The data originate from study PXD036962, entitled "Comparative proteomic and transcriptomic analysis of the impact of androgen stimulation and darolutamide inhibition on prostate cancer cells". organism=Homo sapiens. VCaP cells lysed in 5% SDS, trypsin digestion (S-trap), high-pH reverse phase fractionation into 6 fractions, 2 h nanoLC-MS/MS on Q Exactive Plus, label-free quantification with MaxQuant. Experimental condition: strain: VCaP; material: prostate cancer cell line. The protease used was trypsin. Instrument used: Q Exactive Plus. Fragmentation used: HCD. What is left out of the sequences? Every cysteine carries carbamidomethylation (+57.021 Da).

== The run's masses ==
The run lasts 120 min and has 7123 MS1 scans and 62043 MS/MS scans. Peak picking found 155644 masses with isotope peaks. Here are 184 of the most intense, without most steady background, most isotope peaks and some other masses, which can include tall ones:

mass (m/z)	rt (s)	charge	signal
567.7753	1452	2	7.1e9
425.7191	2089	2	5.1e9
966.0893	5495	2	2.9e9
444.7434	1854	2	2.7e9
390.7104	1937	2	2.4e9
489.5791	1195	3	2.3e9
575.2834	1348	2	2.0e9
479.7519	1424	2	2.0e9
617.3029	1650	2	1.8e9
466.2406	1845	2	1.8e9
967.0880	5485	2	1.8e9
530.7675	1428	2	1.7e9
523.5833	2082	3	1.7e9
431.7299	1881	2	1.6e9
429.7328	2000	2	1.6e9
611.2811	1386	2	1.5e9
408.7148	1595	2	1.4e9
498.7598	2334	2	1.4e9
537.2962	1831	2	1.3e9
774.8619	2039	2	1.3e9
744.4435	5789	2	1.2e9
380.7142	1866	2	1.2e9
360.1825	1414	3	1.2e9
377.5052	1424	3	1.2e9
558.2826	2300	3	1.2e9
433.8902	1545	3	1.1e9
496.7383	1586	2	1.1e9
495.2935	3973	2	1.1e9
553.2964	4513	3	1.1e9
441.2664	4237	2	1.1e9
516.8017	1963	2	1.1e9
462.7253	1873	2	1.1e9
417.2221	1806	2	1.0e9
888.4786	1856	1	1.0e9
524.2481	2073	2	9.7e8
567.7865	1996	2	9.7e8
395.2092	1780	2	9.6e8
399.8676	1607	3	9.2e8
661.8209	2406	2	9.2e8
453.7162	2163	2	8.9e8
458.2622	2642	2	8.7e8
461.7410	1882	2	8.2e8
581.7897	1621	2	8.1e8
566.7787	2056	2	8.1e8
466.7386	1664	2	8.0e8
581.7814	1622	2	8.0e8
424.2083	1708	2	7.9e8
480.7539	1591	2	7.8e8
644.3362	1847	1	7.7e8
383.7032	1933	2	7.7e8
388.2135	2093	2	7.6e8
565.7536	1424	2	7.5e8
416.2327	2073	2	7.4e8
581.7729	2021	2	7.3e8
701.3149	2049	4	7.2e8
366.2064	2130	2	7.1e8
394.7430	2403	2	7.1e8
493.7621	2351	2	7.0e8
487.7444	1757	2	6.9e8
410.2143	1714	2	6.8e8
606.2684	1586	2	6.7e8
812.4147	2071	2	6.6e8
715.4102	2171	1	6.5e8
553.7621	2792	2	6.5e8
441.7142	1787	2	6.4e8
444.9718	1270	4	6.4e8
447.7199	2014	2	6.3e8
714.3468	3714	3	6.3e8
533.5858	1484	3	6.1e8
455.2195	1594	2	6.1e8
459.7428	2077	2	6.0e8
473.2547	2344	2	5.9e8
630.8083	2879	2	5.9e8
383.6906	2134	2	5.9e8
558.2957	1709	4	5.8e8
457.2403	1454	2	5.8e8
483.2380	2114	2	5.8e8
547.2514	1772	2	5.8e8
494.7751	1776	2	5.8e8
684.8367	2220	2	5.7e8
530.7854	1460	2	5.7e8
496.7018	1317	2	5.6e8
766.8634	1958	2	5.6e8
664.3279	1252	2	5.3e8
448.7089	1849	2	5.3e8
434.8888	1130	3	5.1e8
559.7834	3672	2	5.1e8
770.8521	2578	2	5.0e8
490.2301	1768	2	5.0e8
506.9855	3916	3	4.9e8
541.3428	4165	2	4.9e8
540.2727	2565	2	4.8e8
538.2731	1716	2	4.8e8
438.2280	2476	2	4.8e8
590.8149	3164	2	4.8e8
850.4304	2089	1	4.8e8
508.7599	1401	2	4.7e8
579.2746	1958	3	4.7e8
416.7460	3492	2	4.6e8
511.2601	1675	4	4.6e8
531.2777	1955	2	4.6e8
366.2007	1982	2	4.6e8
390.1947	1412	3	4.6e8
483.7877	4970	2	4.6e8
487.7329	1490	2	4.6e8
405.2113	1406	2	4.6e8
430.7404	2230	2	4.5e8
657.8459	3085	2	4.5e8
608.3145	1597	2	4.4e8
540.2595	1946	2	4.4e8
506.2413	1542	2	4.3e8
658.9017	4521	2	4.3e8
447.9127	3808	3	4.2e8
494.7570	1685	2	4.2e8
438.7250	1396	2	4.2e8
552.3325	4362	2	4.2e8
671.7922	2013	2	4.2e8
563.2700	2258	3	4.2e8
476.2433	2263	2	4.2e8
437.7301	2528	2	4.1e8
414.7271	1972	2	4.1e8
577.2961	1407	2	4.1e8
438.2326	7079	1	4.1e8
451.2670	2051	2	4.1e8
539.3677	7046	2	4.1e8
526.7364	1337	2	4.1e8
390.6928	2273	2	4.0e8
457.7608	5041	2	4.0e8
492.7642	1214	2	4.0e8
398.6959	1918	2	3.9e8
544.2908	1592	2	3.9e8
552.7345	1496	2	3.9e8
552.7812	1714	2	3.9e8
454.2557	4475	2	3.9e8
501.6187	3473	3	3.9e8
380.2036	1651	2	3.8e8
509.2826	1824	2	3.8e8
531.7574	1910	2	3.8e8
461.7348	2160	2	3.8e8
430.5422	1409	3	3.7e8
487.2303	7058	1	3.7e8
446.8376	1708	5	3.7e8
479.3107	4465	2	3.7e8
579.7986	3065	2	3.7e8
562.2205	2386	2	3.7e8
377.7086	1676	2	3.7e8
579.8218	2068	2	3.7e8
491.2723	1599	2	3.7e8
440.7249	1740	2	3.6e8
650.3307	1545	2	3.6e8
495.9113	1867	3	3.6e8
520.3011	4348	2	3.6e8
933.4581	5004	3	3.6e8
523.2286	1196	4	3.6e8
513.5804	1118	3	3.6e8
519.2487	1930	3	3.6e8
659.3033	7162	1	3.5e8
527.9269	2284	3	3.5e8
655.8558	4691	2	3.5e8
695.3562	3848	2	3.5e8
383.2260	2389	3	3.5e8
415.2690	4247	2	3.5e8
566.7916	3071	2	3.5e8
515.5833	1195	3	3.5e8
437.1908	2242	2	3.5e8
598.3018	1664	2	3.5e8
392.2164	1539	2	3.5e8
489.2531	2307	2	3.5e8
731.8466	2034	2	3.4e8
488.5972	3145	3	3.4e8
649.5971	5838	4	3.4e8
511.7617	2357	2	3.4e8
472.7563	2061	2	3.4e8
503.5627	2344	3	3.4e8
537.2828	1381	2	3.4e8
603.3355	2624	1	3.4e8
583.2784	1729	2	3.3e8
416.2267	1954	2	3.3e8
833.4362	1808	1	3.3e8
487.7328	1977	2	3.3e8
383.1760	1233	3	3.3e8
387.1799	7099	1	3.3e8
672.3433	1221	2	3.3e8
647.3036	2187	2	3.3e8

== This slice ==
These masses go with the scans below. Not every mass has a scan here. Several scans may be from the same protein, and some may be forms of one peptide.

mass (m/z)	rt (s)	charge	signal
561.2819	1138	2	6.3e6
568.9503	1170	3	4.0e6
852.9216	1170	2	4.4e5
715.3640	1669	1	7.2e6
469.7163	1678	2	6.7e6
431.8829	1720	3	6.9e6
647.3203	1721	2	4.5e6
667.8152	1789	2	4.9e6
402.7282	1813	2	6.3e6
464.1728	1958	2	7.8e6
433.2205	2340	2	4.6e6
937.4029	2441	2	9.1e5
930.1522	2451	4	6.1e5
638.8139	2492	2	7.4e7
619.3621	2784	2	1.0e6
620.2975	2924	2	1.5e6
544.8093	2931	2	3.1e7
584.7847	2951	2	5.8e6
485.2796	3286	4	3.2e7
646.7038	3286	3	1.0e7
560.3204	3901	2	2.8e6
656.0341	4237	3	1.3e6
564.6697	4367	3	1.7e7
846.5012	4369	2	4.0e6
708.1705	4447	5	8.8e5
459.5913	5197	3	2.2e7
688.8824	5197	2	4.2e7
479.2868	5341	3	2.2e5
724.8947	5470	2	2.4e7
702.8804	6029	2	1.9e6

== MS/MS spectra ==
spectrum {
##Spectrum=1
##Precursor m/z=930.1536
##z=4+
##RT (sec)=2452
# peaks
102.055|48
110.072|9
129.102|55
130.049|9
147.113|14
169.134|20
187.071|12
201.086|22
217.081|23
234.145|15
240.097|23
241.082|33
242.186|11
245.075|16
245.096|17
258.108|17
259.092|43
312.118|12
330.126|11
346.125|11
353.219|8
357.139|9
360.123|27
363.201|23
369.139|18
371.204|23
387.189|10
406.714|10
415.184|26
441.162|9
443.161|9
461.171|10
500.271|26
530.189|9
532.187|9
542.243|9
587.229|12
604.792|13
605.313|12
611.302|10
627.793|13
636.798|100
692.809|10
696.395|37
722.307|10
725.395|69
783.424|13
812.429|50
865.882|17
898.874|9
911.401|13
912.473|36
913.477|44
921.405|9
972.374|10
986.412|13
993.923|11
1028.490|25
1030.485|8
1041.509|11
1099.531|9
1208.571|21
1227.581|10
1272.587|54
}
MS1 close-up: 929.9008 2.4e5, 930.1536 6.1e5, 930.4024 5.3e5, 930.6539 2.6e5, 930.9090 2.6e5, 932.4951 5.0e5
Proposed peptide: IKEEPVSEEGEEDEEQEAEEEPM[+15.9949]DTSPSGLHSK at M+1
Confidence: 98%
Other possibilities: none close
Annotated peaks: {"imm E": 102.055, "imm H": 110.072, "y1-H2O": 129.102, "y1": 147.113, "internal-EG": 187.071, "internal-EA": 201.086, "internal-SE": 217.081, "y2": 234.145, "internal-EQ-H2O": 240.097, "internal-EE-H2O": 241.082, "b2": 242.186, "internal-ED": 245.075, "internal-PM[+15.9949]": 245.096, "internal-EQ": 258.108, "internal-EE": 259.092, "internal-EAE-H2O": 312.118, "internal-EAE": 330.126, "internal-SEE": 346.125, "b3-H2O": 353.219, "internal-PM[+15.9949]D": 360.123, "y7++": 363.201, "y3": 371.204, "internal-KEE": 387.189, "y8++": 406.714, "internal-PM[+15.9949]DT": 461.171, "b4": 500.271, "internal-PVSEE": 542.243, "y12-H2O++": 627.793, "y12++": 636.798, "y13-NH3++": 692.809, "b6": 696.395, "y7": 725.395, "b7": 783.424, "y8": 812.429, "y16++": 865.882, "b8": 912.473, "y9": 913.477, "y17-H2O++": 921.405, "b17++": 993.923, "y10": 1028.490, "b9": 1041.509, "b11": 1227.581, "y12": 1272.587}

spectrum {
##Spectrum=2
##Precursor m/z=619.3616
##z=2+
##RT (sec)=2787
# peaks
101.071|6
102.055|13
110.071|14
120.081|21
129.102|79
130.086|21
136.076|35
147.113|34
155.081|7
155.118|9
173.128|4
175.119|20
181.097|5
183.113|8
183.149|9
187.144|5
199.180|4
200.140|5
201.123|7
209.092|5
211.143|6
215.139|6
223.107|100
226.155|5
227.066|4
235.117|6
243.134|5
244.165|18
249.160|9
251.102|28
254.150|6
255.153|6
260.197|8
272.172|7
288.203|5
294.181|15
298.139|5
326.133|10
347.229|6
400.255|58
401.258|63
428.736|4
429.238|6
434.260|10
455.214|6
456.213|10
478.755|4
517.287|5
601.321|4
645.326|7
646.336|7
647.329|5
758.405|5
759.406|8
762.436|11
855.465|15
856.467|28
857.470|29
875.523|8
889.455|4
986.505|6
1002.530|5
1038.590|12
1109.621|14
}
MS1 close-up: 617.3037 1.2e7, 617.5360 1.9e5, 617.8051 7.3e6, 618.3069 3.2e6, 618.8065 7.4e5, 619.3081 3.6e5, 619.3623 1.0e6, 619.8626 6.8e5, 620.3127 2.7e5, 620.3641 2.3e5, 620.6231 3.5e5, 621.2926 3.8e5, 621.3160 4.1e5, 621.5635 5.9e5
Proposed peptide: KAYINTISSLK
Confidence: 99%
Other possibilities: none close
Annotated peaks: {"y1-H2O": 129.102, "y1-NH3": 130.086, "imm Y": 136.076, "y1": 147.113, "b2-NH3": 183.113, "b2": 200.140, "y2": 260.197, "y3": 347.229, "y4": 434.260, "y7": 762.436, "y8": 875.523, "y9": 1038.590, "y10": 1109.621}

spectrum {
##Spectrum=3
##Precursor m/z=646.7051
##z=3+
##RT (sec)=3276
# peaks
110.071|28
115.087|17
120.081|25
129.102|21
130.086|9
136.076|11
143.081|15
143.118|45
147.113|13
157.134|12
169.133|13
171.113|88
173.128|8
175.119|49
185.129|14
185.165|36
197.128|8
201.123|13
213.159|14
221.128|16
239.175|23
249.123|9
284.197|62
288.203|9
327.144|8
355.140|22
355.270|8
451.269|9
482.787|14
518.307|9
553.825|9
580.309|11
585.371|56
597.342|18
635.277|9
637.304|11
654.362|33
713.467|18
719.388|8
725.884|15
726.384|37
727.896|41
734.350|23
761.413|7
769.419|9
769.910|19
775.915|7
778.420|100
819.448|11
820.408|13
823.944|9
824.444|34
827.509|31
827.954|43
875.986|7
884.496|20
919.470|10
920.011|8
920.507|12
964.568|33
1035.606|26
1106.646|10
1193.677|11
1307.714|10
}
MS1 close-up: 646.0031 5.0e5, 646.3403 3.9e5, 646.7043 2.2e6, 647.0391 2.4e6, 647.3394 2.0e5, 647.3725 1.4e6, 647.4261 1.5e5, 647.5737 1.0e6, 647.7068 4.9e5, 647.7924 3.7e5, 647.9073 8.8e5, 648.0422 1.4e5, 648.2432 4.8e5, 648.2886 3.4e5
Proposed peptide: VALVTFNSAAHNKPSLIR
Confidence: 99%
Other possibilities: none close
Annotated peaks: {"imm H": 110.071, "internal-AA-CO": 115.087, "imm F": 120.081, "internal-AA": 143.081, "a2": 143.118, "internal-AL-CO": 157.134, "b2": 171.113, "internal-VT-CO": 173.128, "y1": 175.119, "internal-AL": 185.129, "internal-LV-CO": 185.165, "internal-VT": 201.123, "internal-LV": 213.159, "internal-TF-CO": 221.128, "internal-TF": 249.123, "b3": 284.197, "y2": 288.203, "y8++": 482.787, "y9++": 518.307, "y10++": 553.825, "y5": 585.371, "y11++": 597.342, "y12++": 654.362, "y6": 713.467, "y13-NH3++": 719.388, "y13++": 727.896, "y14-NH3++": 769.910, "y14++": 778.420, "y15-NH3++": 819.448, "y7": 827.509, "y15++": 827.954, "y16-NH3++": 875.986, "y16++": 884.496, "y17++": 920.011, "y17++ isotope": 920.507, "y8": 964.568, "y9": 1035.606, "y10": 1106.646, "y11": 1193.677, "y12": 1307.714}

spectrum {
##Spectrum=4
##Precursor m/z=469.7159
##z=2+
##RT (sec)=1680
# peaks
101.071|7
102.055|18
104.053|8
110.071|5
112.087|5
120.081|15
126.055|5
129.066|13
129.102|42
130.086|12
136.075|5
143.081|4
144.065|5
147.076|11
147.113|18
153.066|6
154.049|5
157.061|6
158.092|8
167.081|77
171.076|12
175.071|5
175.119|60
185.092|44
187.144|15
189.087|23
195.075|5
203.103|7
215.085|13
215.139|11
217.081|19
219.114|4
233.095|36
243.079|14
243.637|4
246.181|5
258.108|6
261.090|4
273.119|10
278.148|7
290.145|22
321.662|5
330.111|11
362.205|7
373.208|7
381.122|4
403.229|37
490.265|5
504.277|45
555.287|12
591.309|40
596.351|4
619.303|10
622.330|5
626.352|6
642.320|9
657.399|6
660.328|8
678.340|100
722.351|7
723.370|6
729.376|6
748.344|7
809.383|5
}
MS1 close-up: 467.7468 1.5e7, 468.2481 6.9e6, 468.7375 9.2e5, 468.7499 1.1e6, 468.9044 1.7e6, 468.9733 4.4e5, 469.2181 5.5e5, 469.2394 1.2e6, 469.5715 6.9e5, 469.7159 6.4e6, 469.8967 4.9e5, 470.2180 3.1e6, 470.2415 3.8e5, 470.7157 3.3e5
Proposed peptide: EMSSTLDR
Confidence: 99%
Other possibilities: none close
Annotated peaks: {"a1": 102.055, "imm M": 104.053, "imm R-NH3": 112.087, "internal-SS-CO": 147.076, "internal-SS-H2O": 157.061, "y1-NH3": 158.092, "internal-ST-H2O": 171.076, "internal-SS": 175.071, "y1": 175.119, "internal-TL-CO": 187.144, "internal-ST": 189.087, "internal-TL": 215.139, "a2": 233.095, "b2-H2O": 243.079, "y4-H2O++": 243.637, "b2": 261.090, "y2-NH3": 273.119, "y2": 290.145, "b3-H2O": 330.111, "y3": 403.229, "y4": 504.277, "y5": 591.309, "y6-H2O": 660.328, "y6": 678.340, "y7": 809.383}

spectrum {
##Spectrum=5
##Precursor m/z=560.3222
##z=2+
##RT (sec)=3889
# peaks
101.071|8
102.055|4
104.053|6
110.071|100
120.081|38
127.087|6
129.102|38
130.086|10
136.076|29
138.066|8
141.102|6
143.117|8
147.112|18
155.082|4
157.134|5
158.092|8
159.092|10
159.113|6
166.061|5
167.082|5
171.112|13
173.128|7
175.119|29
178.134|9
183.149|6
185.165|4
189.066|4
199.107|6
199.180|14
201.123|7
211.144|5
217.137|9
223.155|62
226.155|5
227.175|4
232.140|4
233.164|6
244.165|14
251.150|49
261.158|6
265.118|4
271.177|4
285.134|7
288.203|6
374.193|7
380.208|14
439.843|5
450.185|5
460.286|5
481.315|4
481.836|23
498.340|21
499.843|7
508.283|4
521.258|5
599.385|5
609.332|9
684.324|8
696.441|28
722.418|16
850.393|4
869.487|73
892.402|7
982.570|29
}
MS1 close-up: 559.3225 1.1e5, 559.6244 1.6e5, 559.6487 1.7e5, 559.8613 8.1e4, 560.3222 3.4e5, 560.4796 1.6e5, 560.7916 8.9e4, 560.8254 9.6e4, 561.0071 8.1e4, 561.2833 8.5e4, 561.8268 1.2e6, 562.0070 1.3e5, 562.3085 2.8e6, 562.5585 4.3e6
Proposed peptide: HLFLTYLGR
Confidence: 99%
Other possibilities: none close
Annotated peaks: {"imm H": 110.071, "imm F": 120.081, "imm Y": 136.076, "internal-LG-CO": 143.117, "y1-NH3": 158.092, "internal-LG": 171.112, "y1": 175.119, "a2": 223.155, "y2": 232.140, "internal-LF-CO": 233.164, "b2": 251.150, "internal-LF": 261.158, "internal-TY": 265.118, "b3-H2O": 380.208, "y4": 508.283, "y5": 609.332, "y6": 722.418, "y7": 869.487, "y8": 982.570}

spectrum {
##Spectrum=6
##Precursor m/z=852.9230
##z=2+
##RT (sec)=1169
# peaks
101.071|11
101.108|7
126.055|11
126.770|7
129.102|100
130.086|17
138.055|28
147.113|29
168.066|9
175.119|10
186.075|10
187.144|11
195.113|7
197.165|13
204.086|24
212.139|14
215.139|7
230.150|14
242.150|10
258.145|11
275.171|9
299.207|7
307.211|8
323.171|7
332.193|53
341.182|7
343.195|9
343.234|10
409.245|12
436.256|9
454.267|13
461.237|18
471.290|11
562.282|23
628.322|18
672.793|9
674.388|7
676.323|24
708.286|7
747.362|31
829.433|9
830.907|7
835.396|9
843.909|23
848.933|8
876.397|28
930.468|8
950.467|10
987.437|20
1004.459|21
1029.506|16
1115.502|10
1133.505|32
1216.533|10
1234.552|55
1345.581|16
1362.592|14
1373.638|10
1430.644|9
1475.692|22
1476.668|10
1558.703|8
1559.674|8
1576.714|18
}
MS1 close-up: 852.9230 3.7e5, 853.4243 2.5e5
Proposed peptide: KTLQTEQEANTEGQK
Confidence: 99%
Other possibilities: none close
Annotated peaks: {"imm Q": 101.071, "a1": 101.108, "y1-H2O": 129.102, "y1-NH3": 130.086, "y1": 147.113, "internal-TL-CO": 187.144, "b2-H2O": 212.139, "internal-TL": 215.139, "b2": 230.150, "internal-LQ": 242.150, "y2-NH3": 258.145, "y2": 275.171, "y3": 332.193, "internal-TLQ": 343.195, "b3": 343.234, "b4-NH3": 454.267, "y4": 461.237, "b4": 471.290, "y5": 562.282, "y12-H2O++": 672.793, "y6": 676.323, "y7": 747.362, "b7": 829.433, "precursor-H2O++": 843.909, "y8": 876.397, "y9-NH3": 987.437, "y9": 1004.459, "b9": 1029.506, "y10-H2O": 1115.502, "y10": 1133.505, "y11-H2O": 1216.533, "y11": 1234.552, "y12-NH3": 1345.581, "y12": 1362.592, "b12": 1373.638, "y13": 1475.692}

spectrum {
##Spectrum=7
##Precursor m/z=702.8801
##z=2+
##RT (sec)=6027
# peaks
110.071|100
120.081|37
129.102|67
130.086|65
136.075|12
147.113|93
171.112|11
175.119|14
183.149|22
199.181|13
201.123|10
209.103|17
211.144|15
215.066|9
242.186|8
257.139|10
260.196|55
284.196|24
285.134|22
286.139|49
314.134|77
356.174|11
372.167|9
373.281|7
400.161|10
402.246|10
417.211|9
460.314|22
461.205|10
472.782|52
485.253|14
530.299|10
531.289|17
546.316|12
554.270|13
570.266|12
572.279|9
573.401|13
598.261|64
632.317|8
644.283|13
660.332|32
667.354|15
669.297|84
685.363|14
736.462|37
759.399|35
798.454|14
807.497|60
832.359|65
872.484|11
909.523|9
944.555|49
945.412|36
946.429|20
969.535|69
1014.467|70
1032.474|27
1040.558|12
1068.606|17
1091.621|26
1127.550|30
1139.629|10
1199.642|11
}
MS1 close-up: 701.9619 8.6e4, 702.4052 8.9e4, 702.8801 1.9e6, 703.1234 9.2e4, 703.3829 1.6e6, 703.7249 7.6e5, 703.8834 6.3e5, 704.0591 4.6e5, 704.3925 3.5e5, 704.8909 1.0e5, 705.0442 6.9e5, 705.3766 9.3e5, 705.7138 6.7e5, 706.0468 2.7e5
Proposed peptide: [+27.9949]-ADVFHAYLSLLK
Confidence: 85%
Other possibilities: none close
Annotated peaks: {"imm H": 110.071, "imm F": 120.081, "y1-H2O": 129.102, "y1-NH3": 130.086, "imm Y": 136.075, "y1": 147.113, "internal-LS": 201.123, "internal-HA": 209.103, "b2": 215.066, "y2-H2O": 242.186, "internal-FH-CO": 257.139, "y2": 260.196, "internal-FH": 285.134, "a3": 286.139, "b3": 314.134, "internal-FHA": 356.174, "internal-HAY": 372.167, "y3": 373.281, "y4": 460.314, "b4": 461.205, "y8++": 472.782, "internal-HAYL": 485.253, "y9++": 546.316, "a5": 570.266, "y5": 573.401, "b5": 598.261, "b6": 669.297, "y6": 736.462, "y7": 807.497, "b7": 832.359, "y8": 944.555, "b9-H2O": 1014.467, "b9": 1032.474, "y9": 1091.621, "b10-H2O": 1127.550}

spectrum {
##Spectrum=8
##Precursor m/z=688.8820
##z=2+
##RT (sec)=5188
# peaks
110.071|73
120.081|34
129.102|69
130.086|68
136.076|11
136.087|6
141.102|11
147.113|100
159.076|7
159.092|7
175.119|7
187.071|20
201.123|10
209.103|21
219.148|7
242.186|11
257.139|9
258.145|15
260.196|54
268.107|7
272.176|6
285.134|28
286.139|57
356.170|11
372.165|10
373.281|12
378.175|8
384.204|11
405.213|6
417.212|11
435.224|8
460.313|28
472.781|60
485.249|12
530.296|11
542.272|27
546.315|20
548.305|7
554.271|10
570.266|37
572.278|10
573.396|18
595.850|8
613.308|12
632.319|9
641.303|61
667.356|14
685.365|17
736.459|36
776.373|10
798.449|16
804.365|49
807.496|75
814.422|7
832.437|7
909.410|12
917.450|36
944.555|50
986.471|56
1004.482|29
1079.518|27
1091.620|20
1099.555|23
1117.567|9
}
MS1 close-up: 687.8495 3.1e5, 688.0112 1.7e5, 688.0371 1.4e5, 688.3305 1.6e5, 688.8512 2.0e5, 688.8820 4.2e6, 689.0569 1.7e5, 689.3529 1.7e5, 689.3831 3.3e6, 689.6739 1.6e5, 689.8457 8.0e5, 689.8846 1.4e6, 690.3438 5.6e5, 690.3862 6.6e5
Against scan 7, this peptide measures about 28.00 Da lighter. Recurring here: scan 7's y4, y5, y6, y7, y8, y8++, y9 and y9++. Moved by the same mass: scan 7's b2 to 187.071, b3 to 286.139, b5 to 570.266, b6 to 641.303, b7 to 804.365.
Proposed peptide: ADVFHAYLSLLK
Confidence: 99%
Other possibilities: none close
Annotated peaks: {"imm H": 110.071, "imm F": 120.081, "y1-H2O": 129.102, "y1-NH3": 130.086, "imm Y": 136.076, "y1": 147.113, "a2": 159.076, "b2": 187.071, "internal-LS": 201.123, "internal-HA": 209.103, "y2-H2O": 242.186, "internal-FH-CO": 257.139, "a3": 258.145, "y2": 260.196, "internal-FH": 285.134, "b3": 286.139, "internal-FHA": 356.170, "internal-HAY": 372.165, "y3": 373.281, "internal-VFH": 384.204, "internal-AYLS": 435.224, "y4": 460.313, "y8++": 472.781, "internal-HAYL": 485.249, "a5": 542.272, "y9++": 546.315, "b5": 570.266, "y5": 573.396, "y10++": 595.850, "a6": 613.308, "b6": 641.303, "y6": 736.459, "a7": 776.373, "b7": 804.365, "y7": 807.496, "b8": 917.450, "y8": 944.555, "b9-H2O": 986.471, "b9": 1004.482, "y9": 1091.620, "b10-H2O": 1099.555, "b10": 1117.567}

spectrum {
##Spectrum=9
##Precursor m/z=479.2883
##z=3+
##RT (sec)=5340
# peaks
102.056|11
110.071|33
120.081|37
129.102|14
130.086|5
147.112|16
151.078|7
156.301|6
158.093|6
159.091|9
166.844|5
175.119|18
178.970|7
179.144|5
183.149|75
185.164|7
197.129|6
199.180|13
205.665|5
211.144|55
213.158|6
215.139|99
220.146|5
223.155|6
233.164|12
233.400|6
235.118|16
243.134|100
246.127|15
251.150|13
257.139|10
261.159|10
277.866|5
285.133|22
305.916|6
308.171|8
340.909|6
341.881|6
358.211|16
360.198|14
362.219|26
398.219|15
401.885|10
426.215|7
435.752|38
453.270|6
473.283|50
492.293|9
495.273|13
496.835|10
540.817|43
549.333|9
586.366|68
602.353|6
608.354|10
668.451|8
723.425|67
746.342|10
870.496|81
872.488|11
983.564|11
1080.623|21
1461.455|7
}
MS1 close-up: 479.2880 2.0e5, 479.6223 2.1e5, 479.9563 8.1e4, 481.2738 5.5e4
Proposed peptide: IEIPIFHILNAR
Confidence: 99%
Other possibilities: none close
Annotated peaks: {"imm E": 102.056, "imm H": 110.071, "imm F": 120.081, "y1-NH3": 158.093, "y1": 175.119, "internal-IP-CO": 183.149, "internal-IP": 211.144, "a2": 215.139, "internal-HI-CO": 223.155, "internal-IF-CO": 233.164, "b2": 243.134, "internal-HI": 251.150, "internal-FH-CO": 257.139, "internal-IF": 261.159, "internal-FH": 285.133, "internal-PIF": 358.211, "y3": 360.198, "y6++": 362.219, "internal-IFH": 398.219, "y7++": 435.752, "b4": 453.270, "y4": 473.283, "y8++": 492.293, "internal-PIFH": 495.273, "y9++": 540.817, "y5": 586.366, "internal-PIFHI": 608.354, "y6": 723.425, "y7": 870.496, "y9": 1080.623}

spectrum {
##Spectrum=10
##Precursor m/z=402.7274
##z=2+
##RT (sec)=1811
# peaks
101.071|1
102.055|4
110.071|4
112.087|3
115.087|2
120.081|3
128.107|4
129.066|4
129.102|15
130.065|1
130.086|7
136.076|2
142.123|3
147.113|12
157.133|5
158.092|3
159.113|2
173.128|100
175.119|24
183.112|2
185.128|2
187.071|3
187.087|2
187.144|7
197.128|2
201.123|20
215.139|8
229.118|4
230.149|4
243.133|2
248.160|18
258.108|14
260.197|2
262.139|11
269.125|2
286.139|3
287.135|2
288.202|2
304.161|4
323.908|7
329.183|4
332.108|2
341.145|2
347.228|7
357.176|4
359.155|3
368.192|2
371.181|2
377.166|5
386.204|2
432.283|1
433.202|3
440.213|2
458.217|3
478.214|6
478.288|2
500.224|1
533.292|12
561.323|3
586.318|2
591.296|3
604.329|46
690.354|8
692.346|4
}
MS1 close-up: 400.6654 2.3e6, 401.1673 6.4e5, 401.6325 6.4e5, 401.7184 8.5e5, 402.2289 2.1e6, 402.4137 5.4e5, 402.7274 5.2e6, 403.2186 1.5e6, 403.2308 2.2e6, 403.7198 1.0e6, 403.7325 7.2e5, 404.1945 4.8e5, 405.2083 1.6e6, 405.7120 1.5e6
Proposed peptide: SLAGEVTK
Confidence: 99%
Other possibilities: none close
Annotated peaks: {"internal-AG-CO": 101.071, "imm E": 102.055, "internal-AG": 129.066, "y1-H2O": 129.102, "y1-NH3": 130.086, "y1": 147.113, "internal-LA-CO": 157.133, "a2": 173.128, "b2-H2O": 183.112, "internal-LA": 185.128, "internal-GE": 187.071, "b2": 201.123, "internal-EV": 229.118, "y2-H2O": 230.149, "y2": 248.160, "internal-AGE": 258.108, "internal-GEV": 286.139, "b4": 329.183, "y3": 347.228, "internal-AGEV": 357.176, "b5-H2O": 440.213, "y5": 533.292, "y6-H2O": 586.318, "y6": 604.329}

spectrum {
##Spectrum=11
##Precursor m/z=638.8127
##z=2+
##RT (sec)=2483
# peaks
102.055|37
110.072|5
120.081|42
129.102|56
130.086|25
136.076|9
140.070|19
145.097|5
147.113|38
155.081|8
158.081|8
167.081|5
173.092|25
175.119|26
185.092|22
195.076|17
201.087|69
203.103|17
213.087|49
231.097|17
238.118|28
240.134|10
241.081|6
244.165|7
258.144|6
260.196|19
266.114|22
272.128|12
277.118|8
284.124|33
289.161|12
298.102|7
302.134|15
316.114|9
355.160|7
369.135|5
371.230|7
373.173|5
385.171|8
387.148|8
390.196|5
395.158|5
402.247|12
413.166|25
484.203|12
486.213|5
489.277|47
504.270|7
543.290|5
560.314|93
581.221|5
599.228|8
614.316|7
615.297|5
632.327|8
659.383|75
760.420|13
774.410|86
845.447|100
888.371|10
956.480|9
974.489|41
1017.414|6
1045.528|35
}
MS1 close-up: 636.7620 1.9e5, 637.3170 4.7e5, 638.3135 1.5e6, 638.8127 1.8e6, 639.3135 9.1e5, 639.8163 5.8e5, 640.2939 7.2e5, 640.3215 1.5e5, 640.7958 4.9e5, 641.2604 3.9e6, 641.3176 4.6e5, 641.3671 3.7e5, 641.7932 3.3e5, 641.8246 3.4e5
Proposed peptide: [-17.0265]-QEFEKQDELK
Confidence: 90%
Other possibilities: none close
Annotated peaks: {"imm E": 102.055, "imm F": 120.081, "y1-H2O": 129.102, "y1-NH3": 130.086, "y1": 147.113, "a2": 213.087, "b2": 241.081, "y2": 260.196, "y3-H2O": 371.230, "y4": 504.270, "y5-H2O": 614.316, "y5-NH3": 615.297, "y5": 632.327, "y6": 760.420, "b7": 888.371, "b8": 1017.414}
Likely also present: ETAEADVASLNR/2 at m/z 638.31, with y1 175.119, b2 231.097, y2 289.161, b3 302.134, y3 402.247, y4 489.277, y5 560.314, y6 659.383, y7 774.410, y8 845.447, y9 974.489, y10 1045.528

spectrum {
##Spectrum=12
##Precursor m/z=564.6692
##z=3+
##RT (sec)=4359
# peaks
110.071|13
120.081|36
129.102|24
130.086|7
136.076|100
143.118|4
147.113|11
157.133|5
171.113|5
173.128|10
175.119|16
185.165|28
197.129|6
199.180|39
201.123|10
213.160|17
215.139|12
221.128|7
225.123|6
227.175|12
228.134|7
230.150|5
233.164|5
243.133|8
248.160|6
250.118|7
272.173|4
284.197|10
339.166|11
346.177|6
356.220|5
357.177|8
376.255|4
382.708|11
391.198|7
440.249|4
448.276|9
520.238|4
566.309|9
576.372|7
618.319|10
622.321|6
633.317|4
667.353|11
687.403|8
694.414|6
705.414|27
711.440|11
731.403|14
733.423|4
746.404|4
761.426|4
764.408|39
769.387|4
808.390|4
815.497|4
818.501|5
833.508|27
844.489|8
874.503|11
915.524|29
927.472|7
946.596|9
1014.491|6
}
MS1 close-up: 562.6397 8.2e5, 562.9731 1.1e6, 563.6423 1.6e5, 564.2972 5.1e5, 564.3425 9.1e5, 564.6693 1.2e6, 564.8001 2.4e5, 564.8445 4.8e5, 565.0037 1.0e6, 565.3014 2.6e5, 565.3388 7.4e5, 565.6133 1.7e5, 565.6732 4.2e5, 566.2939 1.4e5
Proposed peptide: KLIELNYLGTVSLTK
Confidence: 90%
Other possibilities: none close
Annotated peaks: {"y1-H2O": 129.102, "y1-NH3": 130.086, "imm Y": 136.076, "y1": 147.113, "y2-H2O": 230.150, "y2": 248.160, "internal-ELN-H2O": 339.166, "b6++": 356.220, "internal-ELN": 357.177, "internal-LNY": 391.198, "y4": 448.276, "internal-ELNY": 520.238, "y7-H2O": 687.403, "b6-NH3": 694.414, "y7": 705.414, "b6": 711.440, "y8": 818.501, "b7": 874.503}
Likely also present: LVALLNTLDR/2 at m/z 564.34, with y1 175.119, b2 213.160, b3 284.197, y5 618.319, y6 731.403, y7 844.489, y8 915.524

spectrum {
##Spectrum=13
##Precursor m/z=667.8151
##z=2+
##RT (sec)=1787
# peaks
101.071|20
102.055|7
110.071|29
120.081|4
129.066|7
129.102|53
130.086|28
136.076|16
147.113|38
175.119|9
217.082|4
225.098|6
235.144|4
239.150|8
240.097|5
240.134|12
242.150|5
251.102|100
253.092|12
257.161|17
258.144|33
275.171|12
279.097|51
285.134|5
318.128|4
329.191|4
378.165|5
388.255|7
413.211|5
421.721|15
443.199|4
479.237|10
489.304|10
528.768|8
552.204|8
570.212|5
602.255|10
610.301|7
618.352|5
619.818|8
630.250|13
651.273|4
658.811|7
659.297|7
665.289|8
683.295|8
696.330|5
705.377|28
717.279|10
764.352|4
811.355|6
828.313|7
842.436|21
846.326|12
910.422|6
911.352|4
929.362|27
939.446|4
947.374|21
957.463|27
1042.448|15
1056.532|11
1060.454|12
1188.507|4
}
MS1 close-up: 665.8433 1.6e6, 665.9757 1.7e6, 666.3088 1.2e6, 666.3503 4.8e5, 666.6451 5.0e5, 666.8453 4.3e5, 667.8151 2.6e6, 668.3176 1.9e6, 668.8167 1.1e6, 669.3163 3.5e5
Proposed peptide: DYVDHSETLQK
Confidence: 99%
Other possibilities: none close
Annotated peaks: {"imm Q": 101.071, "imm E": 102.055, "imm H": 110.071, "y1-H2O": 129.102, "y1-NH3": 130.086, "imm Y": 136.076, "y1": 147.113, "internal-SE": 217.082, "internal-HS": 225.098, "internal-LQ": 242.150, "a2": 251.102, "internal-DH": 253.092, "y2-H2O": 257.161, "y2-NH3": 258.144, "y2": 275.171, "b2": 279.097, "internal-SET": 318.128, "b3": 378.165, "y3": 388.255, "y7-NH3++": 413.211, "y7++": 421.721, "y8++": 479.237, "y4": 489.304, "y9++": 528.768, "a5": 602.255, "y10++": 610.301, "b5": 630.250, "precursor-H2O++": 658.811, "precursor-NH3++": 659.297, "y6": 705.377, "b6": 717.279, "b7-H2O": 828.313, "y7": 842.436, "b7": 846.326, "b8-H2O": 929.362, "y8-H2O": 939.446, "b8": 947.374, "y8": 957.463, "b9-H2O": 1042.448, "y9": 1056.532, "b9": 1060.454, "b10": 1188.507}

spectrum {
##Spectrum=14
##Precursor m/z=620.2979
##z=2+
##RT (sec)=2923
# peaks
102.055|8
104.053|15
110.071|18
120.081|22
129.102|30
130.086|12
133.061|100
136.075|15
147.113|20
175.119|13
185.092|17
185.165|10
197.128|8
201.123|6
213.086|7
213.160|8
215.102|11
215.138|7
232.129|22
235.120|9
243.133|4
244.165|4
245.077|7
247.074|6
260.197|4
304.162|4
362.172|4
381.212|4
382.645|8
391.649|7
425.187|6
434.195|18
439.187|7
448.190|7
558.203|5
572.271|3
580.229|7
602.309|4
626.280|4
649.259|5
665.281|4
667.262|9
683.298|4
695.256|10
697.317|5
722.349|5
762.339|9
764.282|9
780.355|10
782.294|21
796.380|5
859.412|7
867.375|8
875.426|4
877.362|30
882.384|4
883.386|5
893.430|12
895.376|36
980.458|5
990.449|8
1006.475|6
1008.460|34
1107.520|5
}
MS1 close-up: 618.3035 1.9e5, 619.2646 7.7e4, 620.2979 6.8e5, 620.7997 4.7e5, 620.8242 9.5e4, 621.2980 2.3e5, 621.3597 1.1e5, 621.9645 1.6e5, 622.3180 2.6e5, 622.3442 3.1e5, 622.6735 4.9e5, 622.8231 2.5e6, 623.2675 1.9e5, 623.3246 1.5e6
Proposed peptide: DPSEEHSLLVN
Confidence: 99%
Other possibilities: none close
Annotated peaks: {"imm E": 102.055, "imm H": 110.071, "y1": 133.061, "a2": 185.092, "internal-LV-CO": 185.165, "internal-SL": 201.123, "b2": 213.086, "internal-LV": 213.160, "y2-NH3": 215.102, "y2": 232.129, "b7-H2O++": 382.645, "b7++": 391.649, "b8-H2O++": 439.187, "b8++": 448.190, "b5": 558.203, "a6": 667.262, "b6": 695.256, "b7-H2O": 764.282, "b7": 782.294, "a8": 867.375, "b8-H2O": 877.362, "b8": 895.376, "a9": 980.458, "b9-H2O": 990.449, "b9": 1008.460, "b10": 1107.520}

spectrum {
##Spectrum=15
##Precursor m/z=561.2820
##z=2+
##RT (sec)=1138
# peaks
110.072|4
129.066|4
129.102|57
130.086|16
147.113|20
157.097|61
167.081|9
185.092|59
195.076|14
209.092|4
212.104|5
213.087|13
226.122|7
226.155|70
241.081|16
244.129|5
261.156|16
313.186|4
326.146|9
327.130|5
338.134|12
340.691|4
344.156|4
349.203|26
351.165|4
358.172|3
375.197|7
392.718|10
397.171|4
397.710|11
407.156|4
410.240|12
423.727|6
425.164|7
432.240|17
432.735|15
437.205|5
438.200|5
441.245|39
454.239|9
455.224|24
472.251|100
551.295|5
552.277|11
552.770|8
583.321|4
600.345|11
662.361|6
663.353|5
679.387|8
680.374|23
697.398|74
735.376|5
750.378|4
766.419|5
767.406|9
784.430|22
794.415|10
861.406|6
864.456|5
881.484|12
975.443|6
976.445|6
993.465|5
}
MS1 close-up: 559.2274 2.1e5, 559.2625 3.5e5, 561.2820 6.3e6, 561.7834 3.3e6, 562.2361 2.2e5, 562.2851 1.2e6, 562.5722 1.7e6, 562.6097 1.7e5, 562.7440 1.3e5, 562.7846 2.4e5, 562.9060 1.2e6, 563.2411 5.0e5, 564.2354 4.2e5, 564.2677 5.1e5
Proposed peptide: [-17.0265]-QEPSPKPNNK
Confidence: 99%
Other possibilities: none close
Annotated peaks: {"y1-H2O": 129.102, "y1-NH3": 130.086, "y1": 147.113, "internal-PS-CO": 157.097, "internal-PS-H2O": 167.081, "internal-PS": 185.092, "internal-PN": 212.104, "a2": 213.087, "internal-PK": 226.155, "b2": 241.081, "y2-NH3": 244.129, "y2": 261.156, "internal-SPK": 313.186, "internal-PNN": 326.146, "b3": 338.134, "y6-NH3++": 340.691, "y6++": 349.203, "y3-NH3": 358.172, "y3": 375.197, "y7++": 392.718, "a4": 397.171, "b4-H2O": 407.156, "internal-PSPK": 410.240, "b4": 425.164, "y8-H2O++": 432.240, "y8-NH3++": 432.735, "y8++": 441.245, "y4-H2O": 454.239, "y4-NH3": 455.224, "y4": 472.251, "internal-PKPNN": 551.295, "precursor-H2O++": 552.277, "precursor-NH3++": 552.770, "y5-NH3": 583.321, "y5": 600.345, "y6-NH3": 680.374, "y6": 697.398, "y7-H2O": 766.419, "y7-NH3": 767.406, "y7": 784.430, "b8": 861.406, "y8-NH3": 864.456, "y8": 881.484, "b9": 975.443, "b9 isotope": 976.445}

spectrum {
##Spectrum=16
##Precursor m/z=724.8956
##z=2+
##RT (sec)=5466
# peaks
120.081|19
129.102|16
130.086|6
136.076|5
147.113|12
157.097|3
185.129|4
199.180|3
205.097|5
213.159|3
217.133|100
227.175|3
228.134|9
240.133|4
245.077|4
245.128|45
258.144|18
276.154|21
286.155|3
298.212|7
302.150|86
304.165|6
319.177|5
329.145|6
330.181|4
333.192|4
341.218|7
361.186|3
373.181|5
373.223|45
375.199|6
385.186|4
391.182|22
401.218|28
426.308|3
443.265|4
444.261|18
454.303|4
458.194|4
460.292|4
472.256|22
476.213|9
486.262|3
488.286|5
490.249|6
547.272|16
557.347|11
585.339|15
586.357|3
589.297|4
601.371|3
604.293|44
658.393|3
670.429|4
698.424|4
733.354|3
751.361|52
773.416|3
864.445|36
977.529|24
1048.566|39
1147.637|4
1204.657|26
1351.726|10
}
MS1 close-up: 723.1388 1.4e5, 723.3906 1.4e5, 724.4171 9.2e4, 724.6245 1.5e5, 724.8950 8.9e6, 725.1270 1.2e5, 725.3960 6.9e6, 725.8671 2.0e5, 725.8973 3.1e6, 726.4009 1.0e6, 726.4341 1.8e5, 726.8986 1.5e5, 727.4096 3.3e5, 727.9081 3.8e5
Proposed peptide: PFGVALLFGGVDEK
Confidence: 90%
Other possibilities: none close
Annotated peaks: {"imm F": 120.081, "y1-H2O": 129.102, "y1-NH3": 130.086, "y1": 147.113, "internal-GV": 157.097, "internal-AL": 185.129, "internal-LL-CO": 199.180, "internal-FG": 205.097, "a2": 217.133, "internal-LL": 227.175, "internal-GVA": 228.134, "internal-DE": 245.077, "b2": 245.128, "y2-H2O": 258.144, "y2": 276.154, "internal-ALL": 298.212, "b3": 302.150, "internal-FGV": 304.165, "internal-GGVD": 329.145, "internal-GVAL": 341.218, "internal-FGGV": 361.186, "a4": 373.223, "y3": 391.182, "b4": 401.218, "a5": 444.261, "b5": 472.256, "y4": 490.249, "y5": 547.272, "a6": 557.347, "b6": 585.339, "y6": 604.293, "a7": 670.429, "b7": 698.424, "y7-H2O": 733.354, "y7": 751.361, "y8": 864.445, "y9": 977.529, "y10": 1048.566, "y11": 1147.637, "y12": 1204.657, "y13": 1351.726}

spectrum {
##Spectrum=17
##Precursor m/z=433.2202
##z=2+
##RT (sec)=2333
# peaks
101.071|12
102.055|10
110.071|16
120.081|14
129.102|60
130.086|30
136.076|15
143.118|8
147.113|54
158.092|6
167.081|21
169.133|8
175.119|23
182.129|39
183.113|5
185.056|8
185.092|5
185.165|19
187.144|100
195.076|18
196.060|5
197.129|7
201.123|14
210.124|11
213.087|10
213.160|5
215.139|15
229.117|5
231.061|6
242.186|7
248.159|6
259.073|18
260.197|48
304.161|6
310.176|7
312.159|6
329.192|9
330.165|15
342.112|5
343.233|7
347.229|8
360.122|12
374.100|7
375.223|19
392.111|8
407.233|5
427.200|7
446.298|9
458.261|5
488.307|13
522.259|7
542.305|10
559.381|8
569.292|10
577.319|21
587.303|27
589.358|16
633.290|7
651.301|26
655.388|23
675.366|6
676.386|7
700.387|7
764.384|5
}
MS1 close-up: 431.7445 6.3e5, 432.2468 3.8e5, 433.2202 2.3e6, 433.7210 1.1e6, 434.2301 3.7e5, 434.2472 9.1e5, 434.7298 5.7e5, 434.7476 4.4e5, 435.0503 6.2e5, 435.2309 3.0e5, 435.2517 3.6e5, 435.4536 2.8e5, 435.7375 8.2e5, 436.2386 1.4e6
Proposed peptide: TLEDM[+15.9949]LK
Confidence: 99%
Other possibilities: none close
Annotated peaks: {"imm E": 102.055, "y1-H2O": 129.102, "y1-NH3": 130.086, "y1": 147.113, "a2": 187.144, "b2-H2O": 197.129, "b2": 215.139, "y2-H2O": 242.186, "y2": 260.197, "y3-CH4SO": 343.233, "internal-EDM[+15.9949]-H2O": 374.100, "internal-EDM[+15.9949]": 392.111, "y3": 407.233, "y4-CH4SO": 458.261, "y4": 522.259, "y5-CH4SO": 587.303, "y5-H2O": 633.290, "y5": 651.301, "y6-CH4SO": 700.387, "y6": 764.384}

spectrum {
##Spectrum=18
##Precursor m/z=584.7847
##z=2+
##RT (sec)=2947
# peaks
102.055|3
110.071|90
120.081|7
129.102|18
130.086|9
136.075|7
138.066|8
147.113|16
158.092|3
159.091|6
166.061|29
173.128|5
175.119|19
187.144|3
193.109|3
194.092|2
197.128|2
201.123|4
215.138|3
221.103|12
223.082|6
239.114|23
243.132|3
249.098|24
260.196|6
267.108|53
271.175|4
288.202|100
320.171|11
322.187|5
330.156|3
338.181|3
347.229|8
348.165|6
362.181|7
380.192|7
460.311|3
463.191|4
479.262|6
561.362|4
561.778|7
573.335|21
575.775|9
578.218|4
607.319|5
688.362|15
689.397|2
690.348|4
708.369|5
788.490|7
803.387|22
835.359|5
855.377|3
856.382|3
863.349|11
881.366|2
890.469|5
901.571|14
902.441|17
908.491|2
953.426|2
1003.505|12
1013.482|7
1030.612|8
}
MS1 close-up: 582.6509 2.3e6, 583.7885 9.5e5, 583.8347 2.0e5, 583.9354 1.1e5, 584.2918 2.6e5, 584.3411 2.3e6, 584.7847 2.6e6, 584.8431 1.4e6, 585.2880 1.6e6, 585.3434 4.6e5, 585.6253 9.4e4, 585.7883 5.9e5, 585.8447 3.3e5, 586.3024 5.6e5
Proposed peptide: [+27.9949]-HTVDDGLDIR
Confidence: 90%
Other possibilities: none close
Annotated peaks: {"imm H": 110.071, "a1": 138.066, "y1-NH3": 158.092, "b1": 166.061, "internal-TV-CO": 173.128, "y1": 175.119, "internal-TV": 201.123, "a2": 239.114, "b2-H2O": 249.098, "b2": 267.108, "y2-NH3": 271.175, "y2": 288.202, "a3": 338.181, "b3-H2O": 348.165, "b4-H2O": 463.191, "y5": 573.335, "precursor-H2O++": 575.775, "b5-H2O": 578.218, "y6": 688.362, "y7": 803.387, "b8-H2O": 863.349, "b8": 881.366, "y9": 1003.505}

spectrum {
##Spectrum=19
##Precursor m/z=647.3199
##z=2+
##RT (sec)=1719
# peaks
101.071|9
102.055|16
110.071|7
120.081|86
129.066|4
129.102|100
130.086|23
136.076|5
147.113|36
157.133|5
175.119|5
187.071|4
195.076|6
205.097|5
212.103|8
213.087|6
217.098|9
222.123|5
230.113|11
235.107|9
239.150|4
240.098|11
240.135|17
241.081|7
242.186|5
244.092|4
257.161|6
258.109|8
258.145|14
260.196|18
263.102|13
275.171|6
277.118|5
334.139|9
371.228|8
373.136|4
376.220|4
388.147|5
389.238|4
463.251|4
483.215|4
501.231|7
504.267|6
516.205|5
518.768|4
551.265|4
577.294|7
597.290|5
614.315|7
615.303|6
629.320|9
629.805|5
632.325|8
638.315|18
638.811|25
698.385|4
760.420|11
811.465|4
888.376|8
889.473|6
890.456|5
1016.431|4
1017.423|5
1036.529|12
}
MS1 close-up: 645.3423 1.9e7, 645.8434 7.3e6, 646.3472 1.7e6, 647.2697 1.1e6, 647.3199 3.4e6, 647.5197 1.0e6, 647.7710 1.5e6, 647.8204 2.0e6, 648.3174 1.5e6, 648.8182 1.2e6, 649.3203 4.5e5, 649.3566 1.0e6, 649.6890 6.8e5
Compared with scan 11, the neutral mass is about 17.01 Da heavier. Recurring here: scan 11's y1, y2, y4, y5 and y6.
Proposed peptide: QEFEKQDELK
Confidence: 99%
Other possibilities: none close
Annotated peaks: {"a1": 101.071, "imm E": 102.055, "imm F": 120.081, "y1-H2O": 129.102, "y1-NH3": 130.086, "y1": 147.113, "a2": 230.113, "b2-H2O": 240.098, "internal-EK-H2O": 240.135, "b2-NH3": 241.081, "y2-H2O": 242.186, "internal-QD": 244.092, "internal-KQ": 257.161, "b2": 258.109, "internal-EK": 258.145, "y2": 260.196, "internal-EF": 277.118, "y3-H2O": 371.228, "internal-QDE": 373.136, "b3-NH3": 388.147, "y3": 389.238, "internal-EKQD": 501.231, "y4": 504.267, "b4-H2O": 516.205, "y8++": 518.768, "y5-H2O": 614.315, "y5-NH3": 615.303, "y5": 632.325, "precursor-H2O++": 638.315, "precursor-NH3++": 638.811, "y6": 760.420, "b7-NH3": 888.376, "b8-H2O": 1016.431, "b8-NH3": 1017.423, "y8": 1036.529}

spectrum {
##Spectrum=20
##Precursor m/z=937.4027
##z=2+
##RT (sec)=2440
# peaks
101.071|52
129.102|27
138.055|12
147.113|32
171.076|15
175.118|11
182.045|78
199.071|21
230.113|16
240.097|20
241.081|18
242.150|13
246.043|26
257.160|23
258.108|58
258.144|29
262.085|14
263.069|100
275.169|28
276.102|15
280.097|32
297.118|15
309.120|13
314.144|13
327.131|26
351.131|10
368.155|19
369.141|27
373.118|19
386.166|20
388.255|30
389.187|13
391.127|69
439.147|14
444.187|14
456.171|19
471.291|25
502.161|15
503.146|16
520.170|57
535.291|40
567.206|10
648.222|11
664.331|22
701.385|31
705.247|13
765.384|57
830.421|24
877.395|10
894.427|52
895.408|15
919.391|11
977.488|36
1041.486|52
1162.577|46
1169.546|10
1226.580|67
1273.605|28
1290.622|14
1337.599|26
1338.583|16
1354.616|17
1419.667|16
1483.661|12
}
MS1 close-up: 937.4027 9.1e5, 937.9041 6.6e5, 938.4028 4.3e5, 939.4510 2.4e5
Proposed peptide: DM[+15.9949]QEQGQFETEM[+15.9949]LQK
Confidence: 99%
Other possibilities: none close
Annotated peaks: {"imm Q": 101.071, "y1-H2O": 129.102, "y1": 147.113, "b2-CH4SO": 199.071, "internal-QE-CO": 230.113, "internal-QE-H2O": 240.097, "internal-LQ": 242.150, "y2-H2O": 257.160, "internal-QE": 258.108, "y2-NH3": 258.144, "b2": 263.069, "y2": 275.169, "internal-M[+15.9949]Q": 276.102, "internal-QGQ": 314.144, "b3-CH4SO": 327.131, "internal-QEQ-H2O": 368.155, "b3-H2O": 373.118, "internal-QEQ": 386.166, "y3": 388.255, "internal-M[+15.9949]LQ": 389.187, "b3": 391.127, "b4-CH4SO": 456.171, "y4-CH4SO": 471.291, "b4-H2O": 502.161, "b4-NH3": 503.146, "b4": 520.170, "y4": 535.291, "b5": 648.222, "y5": 664.331, "y6-CH4SO": 701.385, "b6": 705.247, "y6": 765.384, "y7-CH4SO": 830.421, "y7-NH3": 877.395, "y7": 894.427, "y8-CH4SO": 977.488, "y8": 1041.486, "y10-CH4SO": 1162.577, "y9": 1169.546, "y10": 1226.580, "y11-CH4SO": 1290.622, "y11-NH3": 1337.599, "y11": 1354.616, "y12-CH4SO": 1419.667, "y12": 1483.661}

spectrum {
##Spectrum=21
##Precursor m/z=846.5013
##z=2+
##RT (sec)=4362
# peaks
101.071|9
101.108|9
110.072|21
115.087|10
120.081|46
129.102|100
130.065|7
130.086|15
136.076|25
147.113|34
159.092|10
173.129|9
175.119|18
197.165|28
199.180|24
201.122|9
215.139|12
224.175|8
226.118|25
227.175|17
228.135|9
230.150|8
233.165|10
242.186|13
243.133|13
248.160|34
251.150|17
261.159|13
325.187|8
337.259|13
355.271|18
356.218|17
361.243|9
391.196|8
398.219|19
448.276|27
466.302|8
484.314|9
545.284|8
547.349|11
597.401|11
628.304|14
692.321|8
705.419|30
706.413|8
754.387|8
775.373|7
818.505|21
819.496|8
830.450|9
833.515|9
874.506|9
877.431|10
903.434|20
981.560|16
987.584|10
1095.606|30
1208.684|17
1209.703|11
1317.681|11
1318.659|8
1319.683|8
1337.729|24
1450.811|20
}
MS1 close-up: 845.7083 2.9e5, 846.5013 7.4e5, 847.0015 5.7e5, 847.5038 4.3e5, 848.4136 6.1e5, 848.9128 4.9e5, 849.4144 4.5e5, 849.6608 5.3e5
Same neutral mass as scan 12, in a different charge state and at about the same time. Recurring here: scan 12's b7, y1, y2, y4, y7 and y8.
Proposed peptide: KLIELNYLGTVSLTK
Confidence: 99%
Other possibilities: none close
Annotated peaks: {"a1": 101.108, "y1-H2O": 129.102, "y1-NH3": 130.086, "imm Y": 136.076, "y1": 147.113, "internal-TV-CO": 173.129, "internal-LI-CO": 199.180, "internal-TV": 201.122, "internal-LT": 215.139, "b2-H2O": 224.175, "internal-LI": 227.175, "internal-LN": 228.135, "y2-H2O": 230.150, "b2": 242.186, "internal-IE": 243.133, "y2": 248.160, "b3-H2O": 337.259, "b3": 355.271, "internal-LIE": 356.218, "y3": 361.243, "internal-LNY": 391.196, "y4": 448.276, "b4-H2O": 466.302, "b4": 484.314, "y5": 547.349, "b5": 597.401, "y7": 705.419, "y8": 818.505, "b7": 874.506, "y9": 981.560, "b8": 987.584, "y10": 1095.606, "y11": 1208.684, "y12": 1337.729, "y13": 1450.811}

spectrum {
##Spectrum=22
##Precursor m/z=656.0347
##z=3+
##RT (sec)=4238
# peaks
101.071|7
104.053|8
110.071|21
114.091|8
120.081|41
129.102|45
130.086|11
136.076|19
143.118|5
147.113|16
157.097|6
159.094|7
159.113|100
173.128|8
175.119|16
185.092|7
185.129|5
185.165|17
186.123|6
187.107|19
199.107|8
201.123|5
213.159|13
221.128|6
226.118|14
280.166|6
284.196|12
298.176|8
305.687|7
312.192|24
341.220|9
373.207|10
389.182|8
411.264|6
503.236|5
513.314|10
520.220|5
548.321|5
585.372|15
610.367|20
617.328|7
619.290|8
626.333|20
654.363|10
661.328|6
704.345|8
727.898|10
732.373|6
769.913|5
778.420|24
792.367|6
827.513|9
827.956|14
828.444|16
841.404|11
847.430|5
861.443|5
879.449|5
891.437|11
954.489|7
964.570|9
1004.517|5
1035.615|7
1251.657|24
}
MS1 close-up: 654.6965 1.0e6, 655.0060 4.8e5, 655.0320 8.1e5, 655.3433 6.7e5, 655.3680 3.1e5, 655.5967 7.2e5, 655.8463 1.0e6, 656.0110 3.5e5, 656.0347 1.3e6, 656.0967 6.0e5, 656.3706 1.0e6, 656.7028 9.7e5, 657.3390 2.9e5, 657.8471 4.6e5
Compared with scan 3, this peptide measures about 27.99 Da heavier. Shared peaks include that scan's y5, y7, y8, y9, y12++, y13++, y14++ and y15++. Moved by the same mass: scan 3's b2 to 199.107, b3 to 312.192.
Proposed peptide: [+27.9949]-VALVTFNSAAHNKPSLIR
Confidence: 85%
Other possibilities: none close
Annotated peaks: {"imm H": 110.071, "imm F": 120.081, "y1": 175.119, "b2": 199.107, "internal-PSL-H2O": 280.166, "a3": 284.196, "internal-PSL": 298.176, "b3": 312.192, "b4": 411.264, "y5": 585.372, "y12++": 654.363, "y13++": 727.898, "y14-NH3++": 769.913, "y14++": 778.420, "y7": 827.513, "y15++": 827.956, "y8": 964.570, "y9": 1035.615}

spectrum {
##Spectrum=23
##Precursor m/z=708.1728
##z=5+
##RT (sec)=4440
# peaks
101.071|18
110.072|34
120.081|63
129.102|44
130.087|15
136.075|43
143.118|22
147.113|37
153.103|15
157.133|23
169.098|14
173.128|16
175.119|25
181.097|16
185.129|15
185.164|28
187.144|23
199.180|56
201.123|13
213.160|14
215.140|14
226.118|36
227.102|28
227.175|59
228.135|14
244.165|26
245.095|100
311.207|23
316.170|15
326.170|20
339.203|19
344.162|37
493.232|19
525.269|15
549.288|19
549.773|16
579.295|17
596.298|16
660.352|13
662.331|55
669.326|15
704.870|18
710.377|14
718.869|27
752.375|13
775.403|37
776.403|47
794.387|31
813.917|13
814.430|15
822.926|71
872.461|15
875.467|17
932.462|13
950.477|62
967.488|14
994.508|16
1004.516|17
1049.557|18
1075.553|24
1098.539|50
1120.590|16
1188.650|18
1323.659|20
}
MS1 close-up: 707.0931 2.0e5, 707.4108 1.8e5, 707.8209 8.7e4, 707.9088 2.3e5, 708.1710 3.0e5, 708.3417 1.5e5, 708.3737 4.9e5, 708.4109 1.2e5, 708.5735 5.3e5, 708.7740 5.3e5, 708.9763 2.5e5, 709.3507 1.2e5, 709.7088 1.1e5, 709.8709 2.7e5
Proposed peptide: MPYLSHQQLPAGILPM[+15.9949]VPEVAQAVGVSQGHHTK
Confidence: 90%
Other possibilities: none close
Annotated peaks: {"imm Q": 101.071, "imm H": 110.072, "y1-H2O": 129.102, "y1-NH3": 130.087, "imm Y": 136.075, "y1": 147.113, "internal-PAG": 226.118, "internal-AVG": 228.135, "internal-VPE": 326.170, "internal-QLP": 339.203, "internal-PM[+15.9949]V": 344.162, "b8++": 493.232, "y10++": 525.269, "b9++": 549.773, "y5": 579.295, "y13++": 660.352, "b12++": 662.331, "internal-PM[+15.9949]VPEV": 669.326, "b13++": 718.869, "b14++": 775.403, "y7": 794.387, "y16-H2O++": 813.917, "y16++": 822.926, "y17++": 872.461, "y9-H2O": 932.462, "y9": 950.477, "y19++": 994.508, "y10": 1049.557, "b9": 1098.539, "y11": 1120.590, "b12": 1323.659}

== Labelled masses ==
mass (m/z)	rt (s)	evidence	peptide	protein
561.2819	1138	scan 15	[-17.0265]-QEPSPKPNNK	CPSF7
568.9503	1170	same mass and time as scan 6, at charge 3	KTLQTEQEANTEGQK	AKAP9
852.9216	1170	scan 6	KTLQTEQEANTEGQK	AKAP9
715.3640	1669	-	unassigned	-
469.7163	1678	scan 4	EMSSTLDR	AKAP9
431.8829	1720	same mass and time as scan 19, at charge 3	QEFEKQDELK	CAND1 (or a close relative)
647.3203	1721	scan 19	QEFEKQDELK	CAND1 (or a close relative)
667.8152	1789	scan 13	DYVDHSETLQK	MTERF3
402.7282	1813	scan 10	SLAGEVTK	DHRS7
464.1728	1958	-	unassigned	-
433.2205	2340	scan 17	TLEDM[+15.9949]LK	AKAP9
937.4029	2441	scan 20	DM[+15.9949]QEQGQFETEM[+15.9949]LQK	AKAP9
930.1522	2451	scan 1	IKEEPVSEEGEEDEEQEAEEEPM[+15.9949]DTSPSGLHSK at M+1	POLR3E
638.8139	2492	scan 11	[-17.0265]-QEFEKQDELK	CAND1 (or a close relative)
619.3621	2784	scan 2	KAYINTISSLK	AKAP9
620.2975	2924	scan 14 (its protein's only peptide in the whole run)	DPSEEHSLLVN	MCOLN1 (rests on one peptide)
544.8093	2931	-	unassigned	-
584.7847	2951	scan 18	[+27.9949]-HTVDDGLDIR	CAND1
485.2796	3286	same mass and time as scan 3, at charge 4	VALVTFNSAAHNKPSLIR	CAND1
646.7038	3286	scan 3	VALVTFNSAAHNKPSLIR	CAND1
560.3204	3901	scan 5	HLFLTYLGR	MTERF3
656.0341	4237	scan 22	[+27.9949]-VALVTFNSAAHNKPSLIR	CAND1
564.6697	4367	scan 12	KLIELNYLGTVSLTK	DHRS7
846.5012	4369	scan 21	KLIELNYLGTVSLTK	DHRS7
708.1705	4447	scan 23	MPYLSHQQLPAGILPM[+15.9949]VPEVAQAVGVSQGHHTK	STAU1
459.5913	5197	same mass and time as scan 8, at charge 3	ADVFHAYLSLLK	CAND1
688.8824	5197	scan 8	ADVFHAYLSLLK	CAND1
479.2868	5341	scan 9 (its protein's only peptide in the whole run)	IEIPIFHILNAR	ANKRD13B (rests on one peptide)
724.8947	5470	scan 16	PFGVALLFGGVDEK	-
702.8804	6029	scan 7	[+27.9949]-ADVFHAYLSLLK	CAND1

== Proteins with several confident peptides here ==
- Scans 2, 4, 6, 17 and 20: 5 peptides of A-kinase anchor protein 9 (AKAP9, Q99996). These scans cover residues 786-792, 2524-2538, 2985-2995, 3311-3318 and 3389-3403 of its 3907 residues.
- Scans 3, 7, 8, 11, 18, 19 and 22: 4 peptides of Cullin-associated NEDD8-dissociated protein 1 (CAND1, Q86VP6). These scans cover residues 392-403, 1025-1042, 1073-1082 and 1164-1173 of its 1230 residues. 1 of the peptides could also come from a close relative.
- Scans 5 and 13: 2 peptides of Transcription termination factor 3, mitochondrial (MTERF3, Q96E29). These scans cover residues 148-158 and 366-374 of its 417 residues.
- Scans 10, 12 and 21: 2 peptides of Dehydrogenase/reductase SDR family member 7 (DHRS7, Q9Y394). These scans cover residues 157-171 and 245-252 of its 339 residues.